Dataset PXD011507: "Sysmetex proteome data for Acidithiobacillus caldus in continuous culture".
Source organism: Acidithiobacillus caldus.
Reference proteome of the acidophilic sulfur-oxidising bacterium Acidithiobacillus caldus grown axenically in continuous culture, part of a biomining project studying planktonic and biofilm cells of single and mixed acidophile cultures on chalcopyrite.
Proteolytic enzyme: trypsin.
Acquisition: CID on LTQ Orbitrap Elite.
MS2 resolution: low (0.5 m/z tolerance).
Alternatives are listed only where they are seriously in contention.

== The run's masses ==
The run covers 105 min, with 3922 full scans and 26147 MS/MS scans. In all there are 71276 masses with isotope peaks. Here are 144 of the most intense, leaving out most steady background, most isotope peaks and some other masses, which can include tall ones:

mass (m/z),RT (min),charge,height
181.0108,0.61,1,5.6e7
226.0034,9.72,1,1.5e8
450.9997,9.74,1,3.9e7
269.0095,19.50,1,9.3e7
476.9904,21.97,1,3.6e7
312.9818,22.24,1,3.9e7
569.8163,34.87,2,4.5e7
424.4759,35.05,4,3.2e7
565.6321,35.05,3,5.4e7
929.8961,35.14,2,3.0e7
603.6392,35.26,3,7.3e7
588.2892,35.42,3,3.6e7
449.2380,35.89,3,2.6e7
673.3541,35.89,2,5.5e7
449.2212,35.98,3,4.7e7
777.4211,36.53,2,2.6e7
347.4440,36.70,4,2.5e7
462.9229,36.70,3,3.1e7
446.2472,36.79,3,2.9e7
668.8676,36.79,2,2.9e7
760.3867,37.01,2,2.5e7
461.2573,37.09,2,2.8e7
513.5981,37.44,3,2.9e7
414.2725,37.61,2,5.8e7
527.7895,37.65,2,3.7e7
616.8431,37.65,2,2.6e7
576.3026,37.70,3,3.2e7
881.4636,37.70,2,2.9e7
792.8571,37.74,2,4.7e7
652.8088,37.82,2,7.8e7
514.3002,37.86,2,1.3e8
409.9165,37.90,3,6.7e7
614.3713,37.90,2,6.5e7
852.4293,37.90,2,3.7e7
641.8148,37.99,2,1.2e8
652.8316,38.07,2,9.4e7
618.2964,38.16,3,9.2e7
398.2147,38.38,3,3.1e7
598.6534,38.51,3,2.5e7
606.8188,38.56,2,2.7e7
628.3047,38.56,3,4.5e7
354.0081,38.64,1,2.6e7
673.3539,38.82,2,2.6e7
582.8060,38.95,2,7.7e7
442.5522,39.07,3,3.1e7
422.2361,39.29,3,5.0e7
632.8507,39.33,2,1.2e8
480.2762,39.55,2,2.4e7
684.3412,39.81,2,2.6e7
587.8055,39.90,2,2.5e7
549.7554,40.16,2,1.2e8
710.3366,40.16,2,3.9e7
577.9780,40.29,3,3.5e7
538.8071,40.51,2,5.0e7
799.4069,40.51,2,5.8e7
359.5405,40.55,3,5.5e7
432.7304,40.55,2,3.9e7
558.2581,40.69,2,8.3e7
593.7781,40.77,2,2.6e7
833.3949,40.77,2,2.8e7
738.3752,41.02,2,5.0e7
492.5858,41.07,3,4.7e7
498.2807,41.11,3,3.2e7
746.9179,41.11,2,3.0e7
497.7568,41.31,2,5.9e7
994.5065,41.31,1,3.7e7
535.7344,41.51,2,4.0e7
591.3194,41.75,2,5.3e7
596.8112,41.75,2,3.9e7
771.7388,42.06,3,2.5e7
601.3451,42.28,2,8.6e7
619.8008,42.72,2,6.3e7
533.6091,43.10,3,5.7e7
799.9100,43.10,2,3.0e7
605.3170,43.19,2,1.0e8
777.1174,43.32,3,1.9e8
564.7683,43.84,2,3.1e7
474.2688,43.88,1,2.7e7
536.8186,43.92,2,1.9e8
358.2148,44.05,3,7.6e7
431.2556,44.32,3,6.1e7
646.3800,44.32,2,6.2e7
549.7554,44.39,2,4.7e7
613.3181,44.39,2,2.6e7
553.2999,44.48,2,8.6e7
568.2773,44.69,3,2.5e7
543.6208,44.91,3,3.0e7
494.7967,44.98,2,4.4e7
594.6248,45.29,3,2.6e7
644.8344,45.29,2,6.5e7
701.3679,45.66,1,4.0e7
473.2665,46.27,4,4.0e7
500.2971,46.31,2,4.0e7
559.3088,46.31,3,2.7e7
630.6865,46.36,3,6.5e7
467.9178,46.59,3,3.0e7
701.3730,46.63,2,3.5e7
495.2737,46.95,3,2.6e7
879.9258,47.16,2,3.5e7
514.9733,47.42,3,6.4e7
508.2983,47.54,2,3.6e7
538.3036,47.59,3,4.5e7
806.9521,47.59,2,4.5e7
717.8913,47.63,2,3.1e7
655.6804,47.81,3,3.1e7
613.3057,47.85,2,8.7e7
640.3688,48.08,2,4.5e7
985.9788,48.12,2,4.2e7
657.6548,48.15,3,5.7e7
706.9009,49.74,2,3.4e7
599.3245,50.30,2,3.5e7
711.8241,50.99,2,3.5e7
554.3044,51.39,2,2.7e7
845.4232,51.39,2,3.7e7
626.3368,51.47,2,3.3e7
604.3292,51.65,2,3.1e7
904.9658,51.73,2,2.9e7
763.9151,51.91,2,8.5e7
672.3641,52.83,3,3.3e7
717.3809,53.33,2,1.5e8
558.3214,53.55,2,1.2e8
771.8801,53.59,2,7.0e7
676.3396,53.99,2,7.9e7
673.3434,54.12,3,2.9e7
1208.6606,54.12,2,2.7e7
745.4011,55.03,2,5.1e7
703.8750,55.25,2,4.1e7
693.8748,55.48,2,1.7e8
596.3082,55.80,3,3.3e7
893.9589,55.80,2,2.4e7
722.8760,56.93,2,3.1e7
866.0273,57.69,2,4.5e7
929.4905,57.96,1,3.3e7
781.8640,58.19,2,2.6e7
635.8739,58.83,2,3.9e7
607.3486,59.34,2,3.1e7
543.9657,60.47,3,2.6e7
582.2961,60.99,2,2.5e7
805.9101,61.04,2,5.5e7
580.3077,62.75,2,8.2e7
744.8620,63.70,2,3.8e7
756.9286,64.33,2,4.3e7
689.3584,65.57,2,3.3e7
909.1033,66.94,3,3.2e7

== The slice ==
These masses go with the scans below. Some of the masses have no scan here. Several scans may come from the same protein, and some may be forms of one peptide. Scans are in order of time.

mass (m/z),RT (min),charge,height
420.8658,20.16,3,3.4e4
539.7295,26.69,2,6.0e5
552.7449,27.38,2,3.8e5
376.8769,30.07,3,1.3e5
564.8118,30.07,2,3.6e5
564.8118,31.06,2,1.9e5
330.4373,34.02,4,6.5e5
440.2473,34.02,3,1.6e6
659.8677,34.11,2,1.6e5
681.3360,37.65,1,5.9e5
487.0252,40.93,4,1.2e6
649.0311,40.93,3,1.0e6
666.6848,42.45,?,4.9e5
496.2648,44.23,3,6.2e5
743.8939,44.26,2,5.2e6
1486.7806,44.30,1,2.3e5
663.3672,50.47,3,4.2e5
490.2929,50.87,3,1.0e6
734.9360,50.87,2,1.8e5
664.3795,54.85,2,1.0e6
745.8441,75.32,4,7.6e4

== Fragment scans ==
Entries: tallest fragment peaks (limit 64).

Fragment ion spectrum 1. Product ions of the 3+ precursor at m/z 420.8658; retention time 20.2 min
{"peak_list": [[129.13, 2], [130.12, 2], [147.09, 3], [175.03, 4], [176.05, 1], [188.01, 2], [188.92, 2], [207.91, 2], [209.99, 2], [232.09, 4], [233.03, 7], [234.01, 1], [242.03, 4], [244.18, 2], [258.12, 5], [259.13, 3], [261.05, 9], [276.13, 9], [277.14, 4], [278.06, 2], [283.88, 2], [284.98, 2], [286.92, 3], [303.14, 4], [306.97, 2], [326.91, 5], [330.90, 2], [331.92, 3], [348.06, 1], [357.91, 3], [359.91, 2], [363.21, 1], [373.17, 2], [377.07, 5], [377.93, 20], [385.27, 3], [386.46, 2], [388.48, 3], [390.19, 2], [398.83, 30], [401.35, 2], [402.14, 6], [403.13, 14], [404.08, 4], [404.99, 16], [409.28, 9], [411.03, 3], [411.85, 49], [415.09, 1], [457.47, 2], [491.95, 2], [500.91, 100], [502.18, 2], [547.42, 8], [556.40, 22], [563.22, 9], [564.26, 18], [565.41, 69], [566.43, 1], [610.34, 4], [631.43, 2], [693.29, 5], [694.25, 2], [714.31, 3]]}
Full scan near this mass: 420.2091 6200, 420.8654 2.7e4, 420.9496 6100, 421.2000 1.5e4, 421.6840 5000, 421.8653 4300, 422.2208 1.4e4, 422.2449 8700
Assigned peaks: none made
Proposed peptides: not identified

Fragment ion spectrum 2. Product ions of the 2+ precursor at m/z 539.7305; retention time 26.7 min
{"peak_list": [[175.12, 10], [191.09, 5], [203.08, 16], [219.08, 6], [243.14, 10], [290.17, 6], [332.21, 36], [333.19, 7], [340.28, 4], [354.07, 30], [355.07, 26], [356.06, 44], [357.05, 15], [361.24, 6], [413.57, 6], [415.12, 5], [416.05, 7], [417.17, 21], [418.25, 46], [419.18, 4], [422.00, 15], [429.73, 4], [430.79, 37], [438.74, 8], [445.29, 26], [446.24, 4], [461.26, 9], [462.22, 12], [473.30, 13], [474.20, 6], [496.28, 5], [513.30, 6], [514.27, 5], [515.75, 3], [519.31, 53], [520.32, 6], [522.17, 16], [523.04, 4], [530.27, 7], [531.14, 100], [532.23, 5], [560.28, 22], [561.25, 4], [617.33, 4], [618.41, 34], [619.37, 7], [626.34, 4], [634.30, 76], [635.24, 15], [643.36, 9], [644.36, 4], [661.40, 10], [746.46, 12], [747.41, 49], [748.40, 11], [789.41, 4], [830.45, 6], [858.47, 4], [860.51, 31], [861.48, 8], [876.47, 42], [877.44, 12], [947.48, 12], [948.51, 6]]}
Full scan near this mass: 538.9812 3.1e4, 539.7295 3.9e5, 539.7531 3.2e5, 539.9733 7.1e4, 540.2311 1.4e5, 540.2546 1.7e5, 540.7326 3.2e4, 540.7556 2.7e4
Assigned peaks: 462.22 is y4 | 519.31 is y5 +G | 634.30 is y6 +D | 747.41 is y7 +L | 876.47 is y8 +E | 438.74 is y8++ | 947.48 is y9 +A | 203.08 is b2 +MA | 332.21 is b3 +E | 445.29 is b4 +L | 560.28 is b5 +D | 830.45 is b8 +GGR | 473.30 is b9++ +D | 858.47 is y8-H2O | 175.12 is a2 | 531.14 is p-H2O++ | 446.24 is b4 isotope | 520.32 is y5 isotope | 561.25 is b5 isotope | 635.24 is y6 isotope | 748.40 is y7 isotope | 877.44 is y8 isotope | 948.51 is y9 isotope
Proposed peptides: {"MAELDGGRDD": 0.99}
From: YtxH domain-containing protein (BAE27_05645, A0A1E7YVF9)

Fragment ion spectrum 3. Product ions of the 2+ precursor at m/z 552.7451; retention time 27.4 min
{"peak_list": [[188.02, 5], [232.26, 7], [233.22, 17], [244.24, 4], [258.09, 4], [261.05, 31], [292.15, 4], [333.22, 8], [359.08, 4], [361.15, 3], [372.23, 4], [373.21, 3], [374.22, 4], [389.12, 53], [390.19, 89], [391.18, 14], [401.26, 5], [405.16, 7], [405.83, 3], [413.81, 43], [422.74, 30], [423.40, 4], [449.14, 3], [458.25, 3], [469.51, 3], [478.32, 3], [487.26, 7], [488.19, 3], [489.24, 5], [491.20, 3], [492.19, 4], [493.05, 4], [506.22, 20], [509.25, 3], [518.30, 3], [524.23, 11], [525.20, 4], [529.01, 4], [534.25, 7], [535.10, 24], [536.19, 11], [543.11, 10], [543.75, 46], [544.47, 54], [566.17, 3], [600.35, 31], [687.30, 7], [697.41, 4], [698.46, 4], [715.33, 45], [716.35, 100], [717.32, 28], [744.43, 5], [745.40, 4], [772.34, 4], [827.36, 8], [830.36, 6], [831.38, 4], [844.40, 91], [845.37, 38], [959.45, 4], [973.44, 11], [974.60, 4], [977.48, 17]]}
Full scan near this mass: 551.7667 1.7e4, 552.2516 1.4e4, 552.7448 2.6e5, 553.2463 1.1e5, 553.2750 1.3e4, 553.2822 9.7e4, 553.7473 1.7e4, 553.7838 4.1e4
Assigned peaks: 232.26 is y2 +GR | 333.22 is y3 +T | 390.19 is y4 +G | 716.35 is y6 +YY | 844.40 is y7 +Q | 422.74 is y7++ | 973.44 is y8 +E | 487.26 is y8++ | 261.05 is b2 +ME | 389.12 is b3 +Q | 715.33 is b5 +YY | 772.34 is b6 +G | 827.36 is y7-NH3 | 534.25 is b4-H2O | 535.10 is b4-NH3 | 233.22 is a2 | 361.15 is a3 | 524.23 is a4 | 687.30 is a5 | 543.75 is p-H2O++ | 391.18 is y4 isotope | 536.19 is b4-NH3 isotope | 717.32 is y6 isotope | 845.37 is y7 isotope | 974.60 is y8 isotope
Proposed peptides: {"MEQYYGTGR": 0.99}
From: Small ribosomal subunit protein uS9 (rpsI, A0A1E7YYG4)

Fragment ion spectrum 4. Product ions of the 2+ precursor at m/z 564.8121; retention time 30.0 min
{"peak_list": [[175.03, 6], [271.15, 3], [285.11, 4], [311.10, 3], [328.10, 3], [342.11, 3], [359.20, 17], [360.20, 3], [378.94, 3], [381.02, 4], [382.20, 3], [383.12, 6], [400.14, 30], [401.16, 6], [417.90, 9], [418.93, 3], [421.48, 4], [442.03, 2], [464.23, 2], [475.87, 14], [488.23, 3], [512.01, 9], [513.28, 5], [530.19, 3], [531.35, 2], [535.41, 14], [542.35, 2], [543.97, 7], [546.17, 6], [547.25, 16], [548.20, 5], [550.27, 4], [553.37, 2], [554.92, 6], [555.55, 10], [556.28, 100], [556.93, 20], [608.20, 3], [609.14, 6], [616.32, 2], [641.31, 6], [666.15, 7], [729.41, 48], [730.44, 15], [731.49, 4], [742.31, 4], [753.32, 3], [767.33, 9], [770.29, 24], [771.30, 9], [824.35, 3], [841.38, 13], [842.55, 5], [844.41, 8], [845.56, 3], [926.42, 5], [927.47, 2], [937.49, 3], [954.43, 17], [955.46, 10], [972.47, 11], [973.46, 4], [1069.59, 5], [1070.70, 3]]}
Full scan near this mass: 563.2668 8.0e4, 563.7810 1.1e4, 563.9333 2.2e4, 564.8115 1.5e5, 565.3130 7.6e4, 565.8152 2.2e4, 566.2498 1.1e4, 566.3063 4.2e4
Assigned peaks: 175.03 is y1 +R | 359.20 is y3 +AI | 488.23 is y4 +E | 616.32 is y5 +Q | 729.41 is y6 +L | 844.41 is y7 +D | 972.47 is y8 +Q | 285.11 is b2 +RQ | 400.14 is b3 +D | 513.28 is b4 +L | 641.31 is b5 +Q | 770.29 is b6 +E | 841.38 is b7 +A | 954.43 is b8 +I | 271.15 is y2-NH3 | 342.11 is y3-NH3 | 383.12 is b3-NH3 | 753.32 is b6-NH3 | 824.35 is b7-NH3 | 937.49 is b8-NH3 | 742.31 is a6 | 926.42 is a8 | 555.55 is p-H2O++ | 360.20 is y3 isotope | 401.16 is b3 isotope | 730.44 is y6 isotope | 771.30 is b6 isotope | 842.55 is b7 isotope | 845.56 is y7 isotope | 973.46 is y8 isotope
Proposed peptides: {"RQDLQEAIR": 0.99}
From: YtxH domain-containing protein (BAE27_05645, A0A1E7YVF9)

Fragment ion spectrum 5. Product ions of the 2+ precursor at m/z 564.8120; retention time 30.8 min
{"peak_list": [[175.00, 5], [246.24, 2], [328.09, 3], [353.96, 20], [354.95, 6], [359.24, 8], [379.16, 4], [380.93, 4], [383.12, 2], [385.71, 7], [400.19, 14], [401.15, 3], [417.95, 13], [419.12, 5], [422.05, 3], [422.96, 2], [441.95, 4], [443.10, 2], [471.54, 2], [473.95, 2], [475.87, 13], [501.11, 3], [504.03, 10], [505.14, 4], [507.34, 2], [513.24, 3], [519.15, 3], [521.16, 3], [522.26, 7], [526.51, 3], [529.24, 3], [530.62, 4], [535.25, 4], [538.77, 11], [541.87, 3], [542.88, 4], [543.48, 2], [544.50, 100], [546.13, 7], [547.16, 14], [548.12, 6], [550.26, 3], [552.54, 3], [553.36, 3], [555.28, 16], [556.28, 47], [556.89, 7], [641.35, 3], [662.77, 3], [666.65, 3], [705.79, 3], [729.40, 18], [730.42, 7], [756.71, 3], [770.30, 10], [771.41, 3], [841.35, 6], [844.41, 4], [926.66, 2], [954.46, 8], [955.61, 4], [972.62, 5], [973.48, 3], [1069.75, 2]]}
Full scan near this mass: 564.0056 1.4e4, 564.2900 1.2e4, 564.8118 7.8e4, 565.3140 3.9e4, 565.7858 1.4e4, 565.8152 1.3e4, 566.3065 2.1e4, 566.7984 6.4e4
Same precursor as scan 4. The peaks in common include scan 4's b4, b5, b6, b7, y1, y3, y6 and y7.
Assigned peaks: 175.00 is y1 +R | 359.24 is y3 +AI | 729.40 is y6 +LQE | 844.41 is y7 +D | 400.19 is b3 +RQD | 513.24 is b4 +L | 641.35 is b5 +Q | 770.30 is b6 +E | 841.35 is b7 +A | 383.12 is b3-NH3 | 401.15 is b3 isotope | 730.42 is y6 isotope | 771.41 is b6 isotope
Proposed peptides: {"RQDLQEAIR": 0.99}
From: YtxH domain-containing protein (BAE27_05645, A0A1E7YVF9)

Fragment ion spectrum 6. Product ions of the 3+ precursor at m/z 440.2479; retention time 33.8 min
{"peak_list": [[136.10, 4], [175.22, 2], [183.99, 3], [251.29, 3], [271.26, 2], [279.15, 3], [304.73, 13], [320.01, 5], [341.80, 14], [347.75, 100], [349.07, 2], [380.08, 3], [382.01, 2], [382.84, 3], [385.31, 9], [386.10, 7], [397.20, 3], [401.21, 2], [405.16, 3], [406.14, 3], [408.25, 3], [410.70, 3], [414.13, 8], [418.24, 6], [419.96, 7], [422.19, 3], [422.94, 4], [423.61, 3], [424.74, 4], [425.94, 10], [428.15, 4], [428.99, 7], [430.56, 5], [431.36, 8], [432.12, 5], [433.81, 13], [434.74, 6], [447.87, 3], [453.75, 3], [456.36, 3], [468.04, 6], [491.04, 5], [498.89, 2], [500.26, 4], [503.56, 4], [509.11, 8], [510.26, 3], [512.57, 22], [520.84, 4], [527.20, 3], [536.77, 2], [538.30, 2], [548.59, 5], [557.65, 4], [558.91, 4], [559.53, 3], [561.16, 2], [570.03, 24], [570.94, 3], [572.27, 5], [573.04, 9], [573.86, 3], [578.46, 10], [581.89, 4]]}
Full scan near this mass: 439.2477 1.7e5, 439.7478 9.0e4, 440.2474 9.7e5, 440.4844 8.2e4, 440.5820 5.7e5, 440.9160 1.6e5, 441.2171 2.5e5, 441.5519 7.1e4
Assigned peaks: 385.31 is y3 +PLR | 304.73 is y7+++ | 347.75 is y8+++ +E | 578.46 is y9++ +D | 279.15 is b2 +YD | 509.11 is b4 +ET | 573.04 is b9++ | 510.26 is b4 isotope
Proposed peptides: {"YDETLRRPLR": 0.95}
From: Small ribosomal subunit protein uS9 (rpsI, A0A1E7YYG4)

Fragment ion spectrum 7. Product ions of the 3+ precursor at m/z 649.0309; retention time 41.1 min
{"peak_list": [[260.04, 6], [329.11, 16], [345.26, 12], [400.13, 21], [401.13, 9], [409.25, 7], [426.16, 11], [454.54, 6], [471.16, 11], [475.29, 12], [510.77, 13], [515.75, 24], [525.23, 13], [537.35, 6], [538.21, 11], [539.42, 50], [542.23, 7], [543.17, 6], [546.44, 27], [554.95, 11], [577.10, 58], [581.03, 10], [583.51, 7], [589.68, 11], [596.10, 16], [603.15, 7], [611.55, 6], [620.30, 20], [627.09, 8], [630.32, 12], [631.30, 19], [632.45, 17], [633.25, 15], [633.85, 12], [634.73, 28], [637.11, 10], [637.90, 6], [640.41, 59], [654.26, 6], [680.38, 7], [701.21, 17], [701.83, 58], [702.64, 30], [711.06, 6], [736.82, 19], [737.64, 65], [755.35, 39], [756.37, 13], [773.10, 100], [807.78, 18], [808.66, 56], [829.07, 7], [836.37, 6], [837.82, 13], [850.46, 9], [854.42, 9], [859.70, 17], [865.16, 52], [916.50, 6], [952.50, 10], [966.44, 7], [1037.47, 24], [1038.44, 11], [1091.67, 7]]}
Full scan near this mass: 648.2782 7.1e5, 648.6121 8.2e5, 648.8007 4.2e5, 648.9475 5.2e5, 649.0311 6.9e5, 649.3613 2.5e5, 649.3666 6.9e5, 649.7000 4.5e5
Assigned peaks: 426.16 is y3 +HNR | 525.23 is y4 +V | 654.26 is y5 +E | 755.35 is y6 +T | 854.42 is y7 +V | 859.70 is y16++ | 916.50 is y17++ +N | 611.55 is y17+++ | 475.29 is b9++ | 510.77 is b10++ +A | 1091.67 is b11 +A | 596.10 is b12++ +V | 711.06 is b14++ +TE | 829.07 is b16++ +VH | 409.25 is y3-NH3 | 701.83 is b14-H2O++ | 546.44 is b11++ or y10-H2O++ | 756.37 is y6 isotope
Proposed peptides: {"LNAVRPQGLAAVTEVHNR": 0.99}
From: 2-octaprenyl-6-methoxyphenyl hydroxylase (BAE30_11960, A0A1E7YTE6)

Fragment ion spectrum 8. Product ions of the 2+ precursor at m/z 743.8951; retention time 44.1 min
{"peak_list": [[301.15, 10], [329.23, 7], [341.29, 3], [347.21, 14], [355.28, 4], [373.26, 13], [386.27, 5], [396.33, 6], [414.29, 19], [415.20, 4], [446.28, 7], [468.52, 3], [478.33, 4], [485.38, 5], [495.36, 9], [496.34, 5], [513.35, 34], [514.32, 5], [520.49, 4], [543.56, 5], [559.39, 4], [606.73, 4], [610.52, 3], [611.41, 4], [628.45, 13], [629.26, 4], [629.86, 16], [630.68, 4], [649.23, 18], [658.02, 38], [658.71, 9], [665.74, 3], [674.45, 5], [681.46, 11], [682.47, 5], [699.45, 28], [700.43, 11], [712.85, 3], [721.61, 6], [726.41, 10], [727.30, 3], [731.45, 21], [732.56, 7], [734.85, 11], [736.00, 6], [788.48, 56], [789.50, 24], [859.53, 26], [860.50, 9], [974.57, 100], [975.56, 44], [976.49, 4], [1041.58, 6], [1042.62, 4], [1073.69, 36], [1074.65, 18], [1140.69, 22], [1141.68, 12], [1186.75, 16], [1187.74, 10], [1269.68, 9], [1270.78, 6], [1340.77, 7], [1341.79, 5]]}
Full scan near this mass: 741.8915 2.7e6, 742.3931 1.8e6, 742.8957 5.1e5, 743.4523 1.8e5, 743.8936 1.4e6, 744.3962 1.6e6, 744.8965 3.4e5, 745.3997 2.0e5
Assigned peaks: 347.21 is y3 +EAK | 446.28 is y4 +V | 559.39 is y5 +L | 674.45 is y6 +D | 731.45 is y7 +G | 788.48 is y8 +G | 859.53 is y9 +A | 974.57 is y10 +D | 1073.69 is y11 +V | 1186.75 is y12 +L | 658.02 is y13++ +Q | 301.15 is b3 +TAQ | 414.29 is b4 +L | 513.35 is b5 +V | 628.45 is b6 +D | 699.45 is b7 +A | 1041.58 is b11 | 1140.69 is b12 +V | 1269.68 is b13 +E | 1340.77 is b14 +A | 329.23 is y3-H2O | 396.33 is b4-H2O | 495.36 is b5-H2O | 610.52 is b6-H2O | 611.41 is b6-NH3 | 681.46 is b7-H2O | 386.27 is a4 | 485.38 is a5 | 734.85 is p-H2O++ | 415.20 is b4 isotope | 514.32 is b5 isotope | 629.26 is b6 isotope | 700.43 is b7 isotope | 732.56 is y7 isotope | 789.50 is y8 isotope | 860.50 is y9 isotope | 975.56 is y10 isotope | 1042.62 is b11 isotope | 1074.65 is y11 isotope | 1141.68 is b12 isotope | 1187.74 is y12 isotope | 1270.78 is b13 isotope | 1341.79 is b14 isotope
Proposed peptides: {"TAQLVDAGGDLVEAK": 0.99}
From: YtxH domain-containing protein (BAE27_05645, A0A1E7YVF9)

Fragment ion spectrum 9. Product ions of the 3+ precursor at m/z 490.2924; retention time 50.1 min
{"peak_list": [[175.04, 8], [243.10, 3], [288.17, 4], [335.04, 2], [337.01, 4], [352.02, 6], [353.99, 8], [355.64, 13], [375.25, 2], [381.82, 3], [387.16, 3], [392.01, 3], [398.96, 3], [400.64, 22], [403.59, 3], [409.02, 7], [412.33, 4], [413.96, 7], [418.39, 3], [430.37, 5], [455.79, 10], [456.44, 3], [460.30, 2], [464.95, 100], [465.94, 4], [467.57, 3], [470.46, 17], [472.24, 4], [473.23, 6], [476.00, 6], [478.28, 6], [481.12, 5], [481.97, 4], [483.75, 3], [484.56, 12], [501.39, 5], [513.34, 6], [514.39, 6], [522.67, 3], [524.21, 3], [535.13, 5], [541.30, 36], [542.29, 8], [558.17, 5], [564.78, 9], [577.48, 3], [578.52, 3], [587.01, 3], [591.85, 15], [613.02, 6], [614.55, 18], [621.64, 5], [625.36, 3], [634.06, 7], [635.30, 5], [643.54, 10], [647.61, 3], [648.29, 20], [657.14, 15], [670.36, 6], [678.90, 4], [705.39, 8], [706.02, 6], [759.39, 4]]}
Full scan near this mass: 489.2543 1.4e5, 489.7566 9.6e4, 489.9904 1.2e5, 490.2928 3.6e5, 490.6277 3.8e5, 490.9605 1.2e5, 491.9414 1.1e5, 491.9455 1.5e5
Assigned peaks: 175.04 is y1 +R | 288.17 is y2 +L | 514.39 is y4 +IL | 643.54 is y5 +E | 400.64 is y6++ +R | 464.95 is y7++ +E | 564.78 is y9++ +AE | 657.14 is y11++ +AL | 412.33 is b4 | 541.30 is b5 +E | 670.36 is b6 +E | 455.79 is y7-H2O++ | 484.56 is p-H2O+++ | 542.29 is b5 isotope
Proposed peptides: {"RALAEEREILLR": 0.99}
From: YtxH domain-containing protein (BAE27_05645, A0A1E7YVF9)

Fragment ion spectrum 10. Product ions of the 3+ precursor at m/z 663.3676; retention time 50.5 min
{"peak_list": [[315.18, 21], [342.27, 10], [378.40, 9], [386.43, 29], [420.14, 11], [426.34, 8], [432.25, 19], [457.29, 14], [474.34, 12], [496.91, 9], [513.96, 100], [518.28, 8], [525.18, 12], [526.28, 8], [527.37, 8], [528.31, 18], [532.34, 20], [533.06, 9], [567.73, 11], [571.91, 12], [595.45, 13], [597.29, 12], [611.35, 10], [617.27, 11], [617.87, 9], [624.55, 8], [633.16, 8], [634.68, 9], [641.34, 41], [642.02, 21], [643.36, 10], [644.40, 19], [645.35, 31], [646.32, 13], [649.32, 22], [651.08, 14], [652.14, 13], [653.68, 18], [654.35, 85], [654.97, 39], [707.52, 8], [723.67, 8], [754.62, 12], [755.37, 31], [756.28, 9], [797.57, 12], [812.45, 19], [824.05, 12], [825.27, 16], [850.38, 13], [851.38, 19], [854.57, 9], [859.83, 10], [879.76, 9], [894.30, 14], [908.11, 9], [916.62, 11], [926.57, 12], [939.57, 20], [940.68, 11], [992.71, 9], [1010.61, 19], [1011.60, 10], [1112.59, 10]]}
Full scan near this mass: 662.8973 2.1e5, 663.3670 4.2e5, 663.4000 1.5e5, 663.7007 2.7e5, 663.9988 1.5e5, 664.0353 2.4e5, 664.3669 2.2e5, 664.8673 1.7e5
Compared with scan 7, this peptide measures about 43.01 Da heavier. Shared peaks include scan 7's y3, y4, y5, y6, y7, y16++ and y17++. Moved by the same mass, divided by the ion's charge: that scan's b9++ to 496.91, b10++ to 532.34, b12++ to 617.27.
Assigned peaks: 426.34 is y3 +HNR | 525.18 is y4 +V | 654.35 is y5 +E | 755.37 is y6 +T | 378.40 is y6++ | 854.57 is y7 +V | 824.05 is y15++ | 859.83 is y16++ +A | 916.62 is y17++ +N | 342.27 is b3 +(+43.01)-LNA | 597.29 is b5 +VR | 992.71 is b9 | 496.91 is b9++ | 532.34 is b10++ +A | 617.27 is b12++ +AV | 723.67 is b14-H2O++ | 850.38 is b16++ or y16-H2O++ | 756.28 is y6 isotope
Proposed peptides: {"(+43.01)-LNAVRPQGLAAVTEVHNR": 0.85}
From: 2-octaprenyl-6-methoxyphenyl hydroxylase (BAE30_11960, A0A1E7YTE6)

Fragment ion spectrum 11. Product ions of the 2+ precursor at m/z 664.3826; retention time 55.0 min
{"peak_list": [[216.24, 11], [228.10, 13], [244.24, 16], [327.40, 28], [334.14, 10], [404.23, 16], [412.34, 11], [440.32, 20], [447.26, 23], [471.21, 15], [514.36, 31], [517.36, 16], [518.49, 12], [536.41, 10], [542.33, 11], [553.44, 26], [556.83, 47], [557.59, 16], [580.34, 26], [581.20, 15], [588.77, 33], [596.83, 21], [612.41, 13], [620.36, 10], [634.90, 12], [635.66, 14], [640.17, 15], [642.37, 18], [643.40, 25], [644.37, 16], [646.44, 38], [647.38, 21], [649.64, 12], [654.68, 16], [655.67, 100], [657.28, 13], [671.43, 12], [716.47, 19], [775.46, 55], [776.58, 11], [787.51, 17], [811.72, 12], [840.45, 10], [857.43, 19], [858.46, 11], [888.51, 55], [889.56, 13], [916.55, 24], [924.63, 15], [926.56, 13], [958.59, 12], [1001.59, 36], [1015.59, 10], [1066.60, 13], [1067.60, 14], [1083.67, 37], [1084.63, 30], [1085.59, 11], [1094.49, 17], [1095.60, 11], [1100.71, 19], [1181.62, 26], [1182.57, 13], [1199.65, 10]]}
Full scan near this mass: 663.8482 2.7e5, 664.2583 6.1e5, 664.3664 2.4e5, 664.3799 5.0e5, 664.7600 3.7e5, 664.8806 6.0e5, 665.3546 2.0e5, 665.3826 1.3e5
Assigned peaks: 404.23 is y3 +QEK | 517.36 is y4 +I | 646.44 is y5 +E | 775.46 is y6 +E | 888.51 is y7 +L | 1001.59 is y8 +L | 1100.71 is y9 +V | 228.10 is b2 +IN | 327.40 is b3 +V | 440.32 is b4 +L | 553.44 is b5 +L | 924.63 is b8 +EEI | 1181.62 is b10 +QE | 1083.67 is y9-NH3 | 536.41 is b5-NH3 | 412.34 is a4 | 655.67 is p-H2O++ | 647.38 is y5 isotope | 776.58 is y6 isotope | 889.56 is y7 isotope | 1084.63 is y9-NH3 isotope | 1182.57 is b10 isotope
Proposed peptides: {"INVLLEEIQEK": 0.99}
From: YtxH domain-containing protein (BAE27_05645, A0A1E7YVF9)

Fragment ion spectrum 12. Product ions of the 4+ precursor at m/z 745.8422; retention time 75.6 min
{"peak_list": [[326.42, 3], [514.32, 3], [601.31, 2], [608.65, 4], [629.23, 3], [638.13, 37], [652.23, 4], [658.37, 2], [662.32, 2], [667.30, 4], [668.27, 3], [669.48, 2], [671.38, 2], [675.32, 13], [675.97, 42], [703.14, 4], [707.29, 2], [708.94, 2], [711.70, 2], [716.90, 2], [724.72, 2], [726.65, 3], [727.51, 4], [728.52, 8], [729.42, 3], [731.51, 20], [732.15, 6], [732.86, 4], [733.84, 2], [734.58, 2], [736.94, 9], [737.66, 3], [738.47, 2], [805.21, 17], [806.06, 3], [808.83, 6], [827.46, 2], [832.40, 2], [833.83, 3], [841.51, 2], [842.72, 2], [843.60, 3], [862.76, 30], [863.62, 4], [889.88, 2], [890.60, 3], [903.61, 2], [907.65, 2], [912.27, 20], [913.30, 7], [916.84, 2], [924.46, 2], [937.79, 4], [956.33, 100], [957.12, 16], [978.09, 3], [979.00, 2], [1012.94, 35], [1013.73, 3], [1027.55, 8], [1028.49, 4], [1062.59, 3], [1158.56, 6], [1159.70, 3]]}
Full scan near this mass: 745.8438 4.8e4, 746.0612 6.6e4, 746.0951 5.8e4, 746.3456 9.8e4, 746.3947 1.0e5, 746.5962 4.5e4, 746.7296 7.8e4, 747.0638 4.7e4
Assigned peaks: 514.32 is y4 | 728.52 is y6 +LT | 731.51 is y13++ | 805.21 is y14++ +F | 862.76 is y15++ +D | 912.27 is y16++ +V | 1012.94 is y18++ +AM | 675.97 is y18+++ | 827.46 is b8 | 956.33 is b9 +E | 1027.55 is b10 +A | 1158.56 is b11 +M | 729.42 is y6 isotope | 1028.49 is b10 isotope | 1159.70 is b11 isotope
Proposed peptides: {"APTEAELDEAMVDFGAYYAAHLTDHSR": 0.90}
From: Phosphoglycolate phosphatase (BAE27_14740, A0A1E7YIV5)

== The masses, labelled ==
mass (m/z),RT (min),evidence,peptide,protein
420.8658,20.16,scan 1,unknown,-
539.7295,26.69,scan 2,MAELDGGRDD,YtxH domain-containing protein (A0A1E7YVF9)
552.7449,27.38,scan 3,MEQYYGTGR,rpsI
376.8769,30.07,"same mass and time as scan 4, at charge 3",RQDLQEAIR,YtxH domain-containing protein (A0A1E7YVF9)
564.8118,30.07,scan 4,RQDLQEAIR,YtxH domain-containing protein (A0A1E7YVF9)
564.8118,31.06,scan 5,RQDLQEAIR,YtxH domain-containing protein (A0A1E7YVF9)
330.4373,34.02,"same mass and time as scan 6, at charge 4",YDETLRRPLR,rpsI
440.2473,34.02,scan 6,YDETLRRPLR,rpsI
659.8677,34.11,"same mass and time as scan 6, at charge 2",YDETLRRPLR,rpsI
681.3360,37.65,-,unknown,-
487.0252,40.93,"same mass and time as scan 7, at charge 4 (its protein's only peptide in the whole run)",LNAVRPQGLAAVTEVHNR,2-octaprenyl-6-methoxyphenyl hydroxylase (A0A1E7YTE6) (rests on one peptide)
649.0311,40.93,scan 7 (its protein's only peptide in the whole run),LNAVRPQGLAAVTEVHNR,2-octaprenyl-6-methoxyphenyl hydroxylase (A0A1E7YTE6) (rests on one peptide)
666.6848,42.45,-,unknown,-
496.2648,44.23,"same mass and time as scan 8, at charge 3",TAQLVDAGGDLVEAK,YtxH domain-containing protein (A0A1E7YVF9)
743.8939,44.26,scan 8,TAQLVDAGGDLVEAK,YtxH domain-containing protein (A0A1E7YVF9)
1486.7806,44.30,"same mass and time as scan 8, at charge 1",TAQLVDAGGDLVEAK,YtxH domain-containing protein (A0A1E7YVF9)
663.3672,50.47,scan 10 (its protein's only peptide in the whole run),(+43.01)-LNAVRPQGLAAVTEVHNR,2-octaprenyl-6-methoxyphenyl hydroxylase (A0A1E7YTE6) (rests on one peptide)
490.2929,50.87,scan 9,RALAEEREILLR,YtxH domain-containing protein (A0A1E7YVF9)
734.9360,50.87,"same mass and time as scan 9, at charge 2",RALAEEREILLR,YtxH domain-containing protein (A0A1E7YVF9)
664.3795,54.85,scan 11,INVLLEEIQEK,YtxH domain-containing protein (A0A1E7YVF9)
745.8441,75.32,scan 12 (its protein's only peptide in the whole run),APTEAELDEAMVDFGAYYAAHLTDHSR,Phosphoglycolate phosphatase (A0A1E7YIV5) (rests on one peptide)

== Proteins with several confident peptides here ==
- Scans 2, 4, 5, 8, 9 and 11: 5 peptides of YtxH domain-containing protein (BAE27_05645, A0A1E7YVF9). These scans cover residues 55-89, 93-104 and 111-120 of its 120 residues.
- Scans 3 and 6: 2 peptides of Small ribosomal subunit protein uS9 (rpsI, A0A1E7YYG4). These scans cover residues 1-9 and 88-97 of its 128 residues.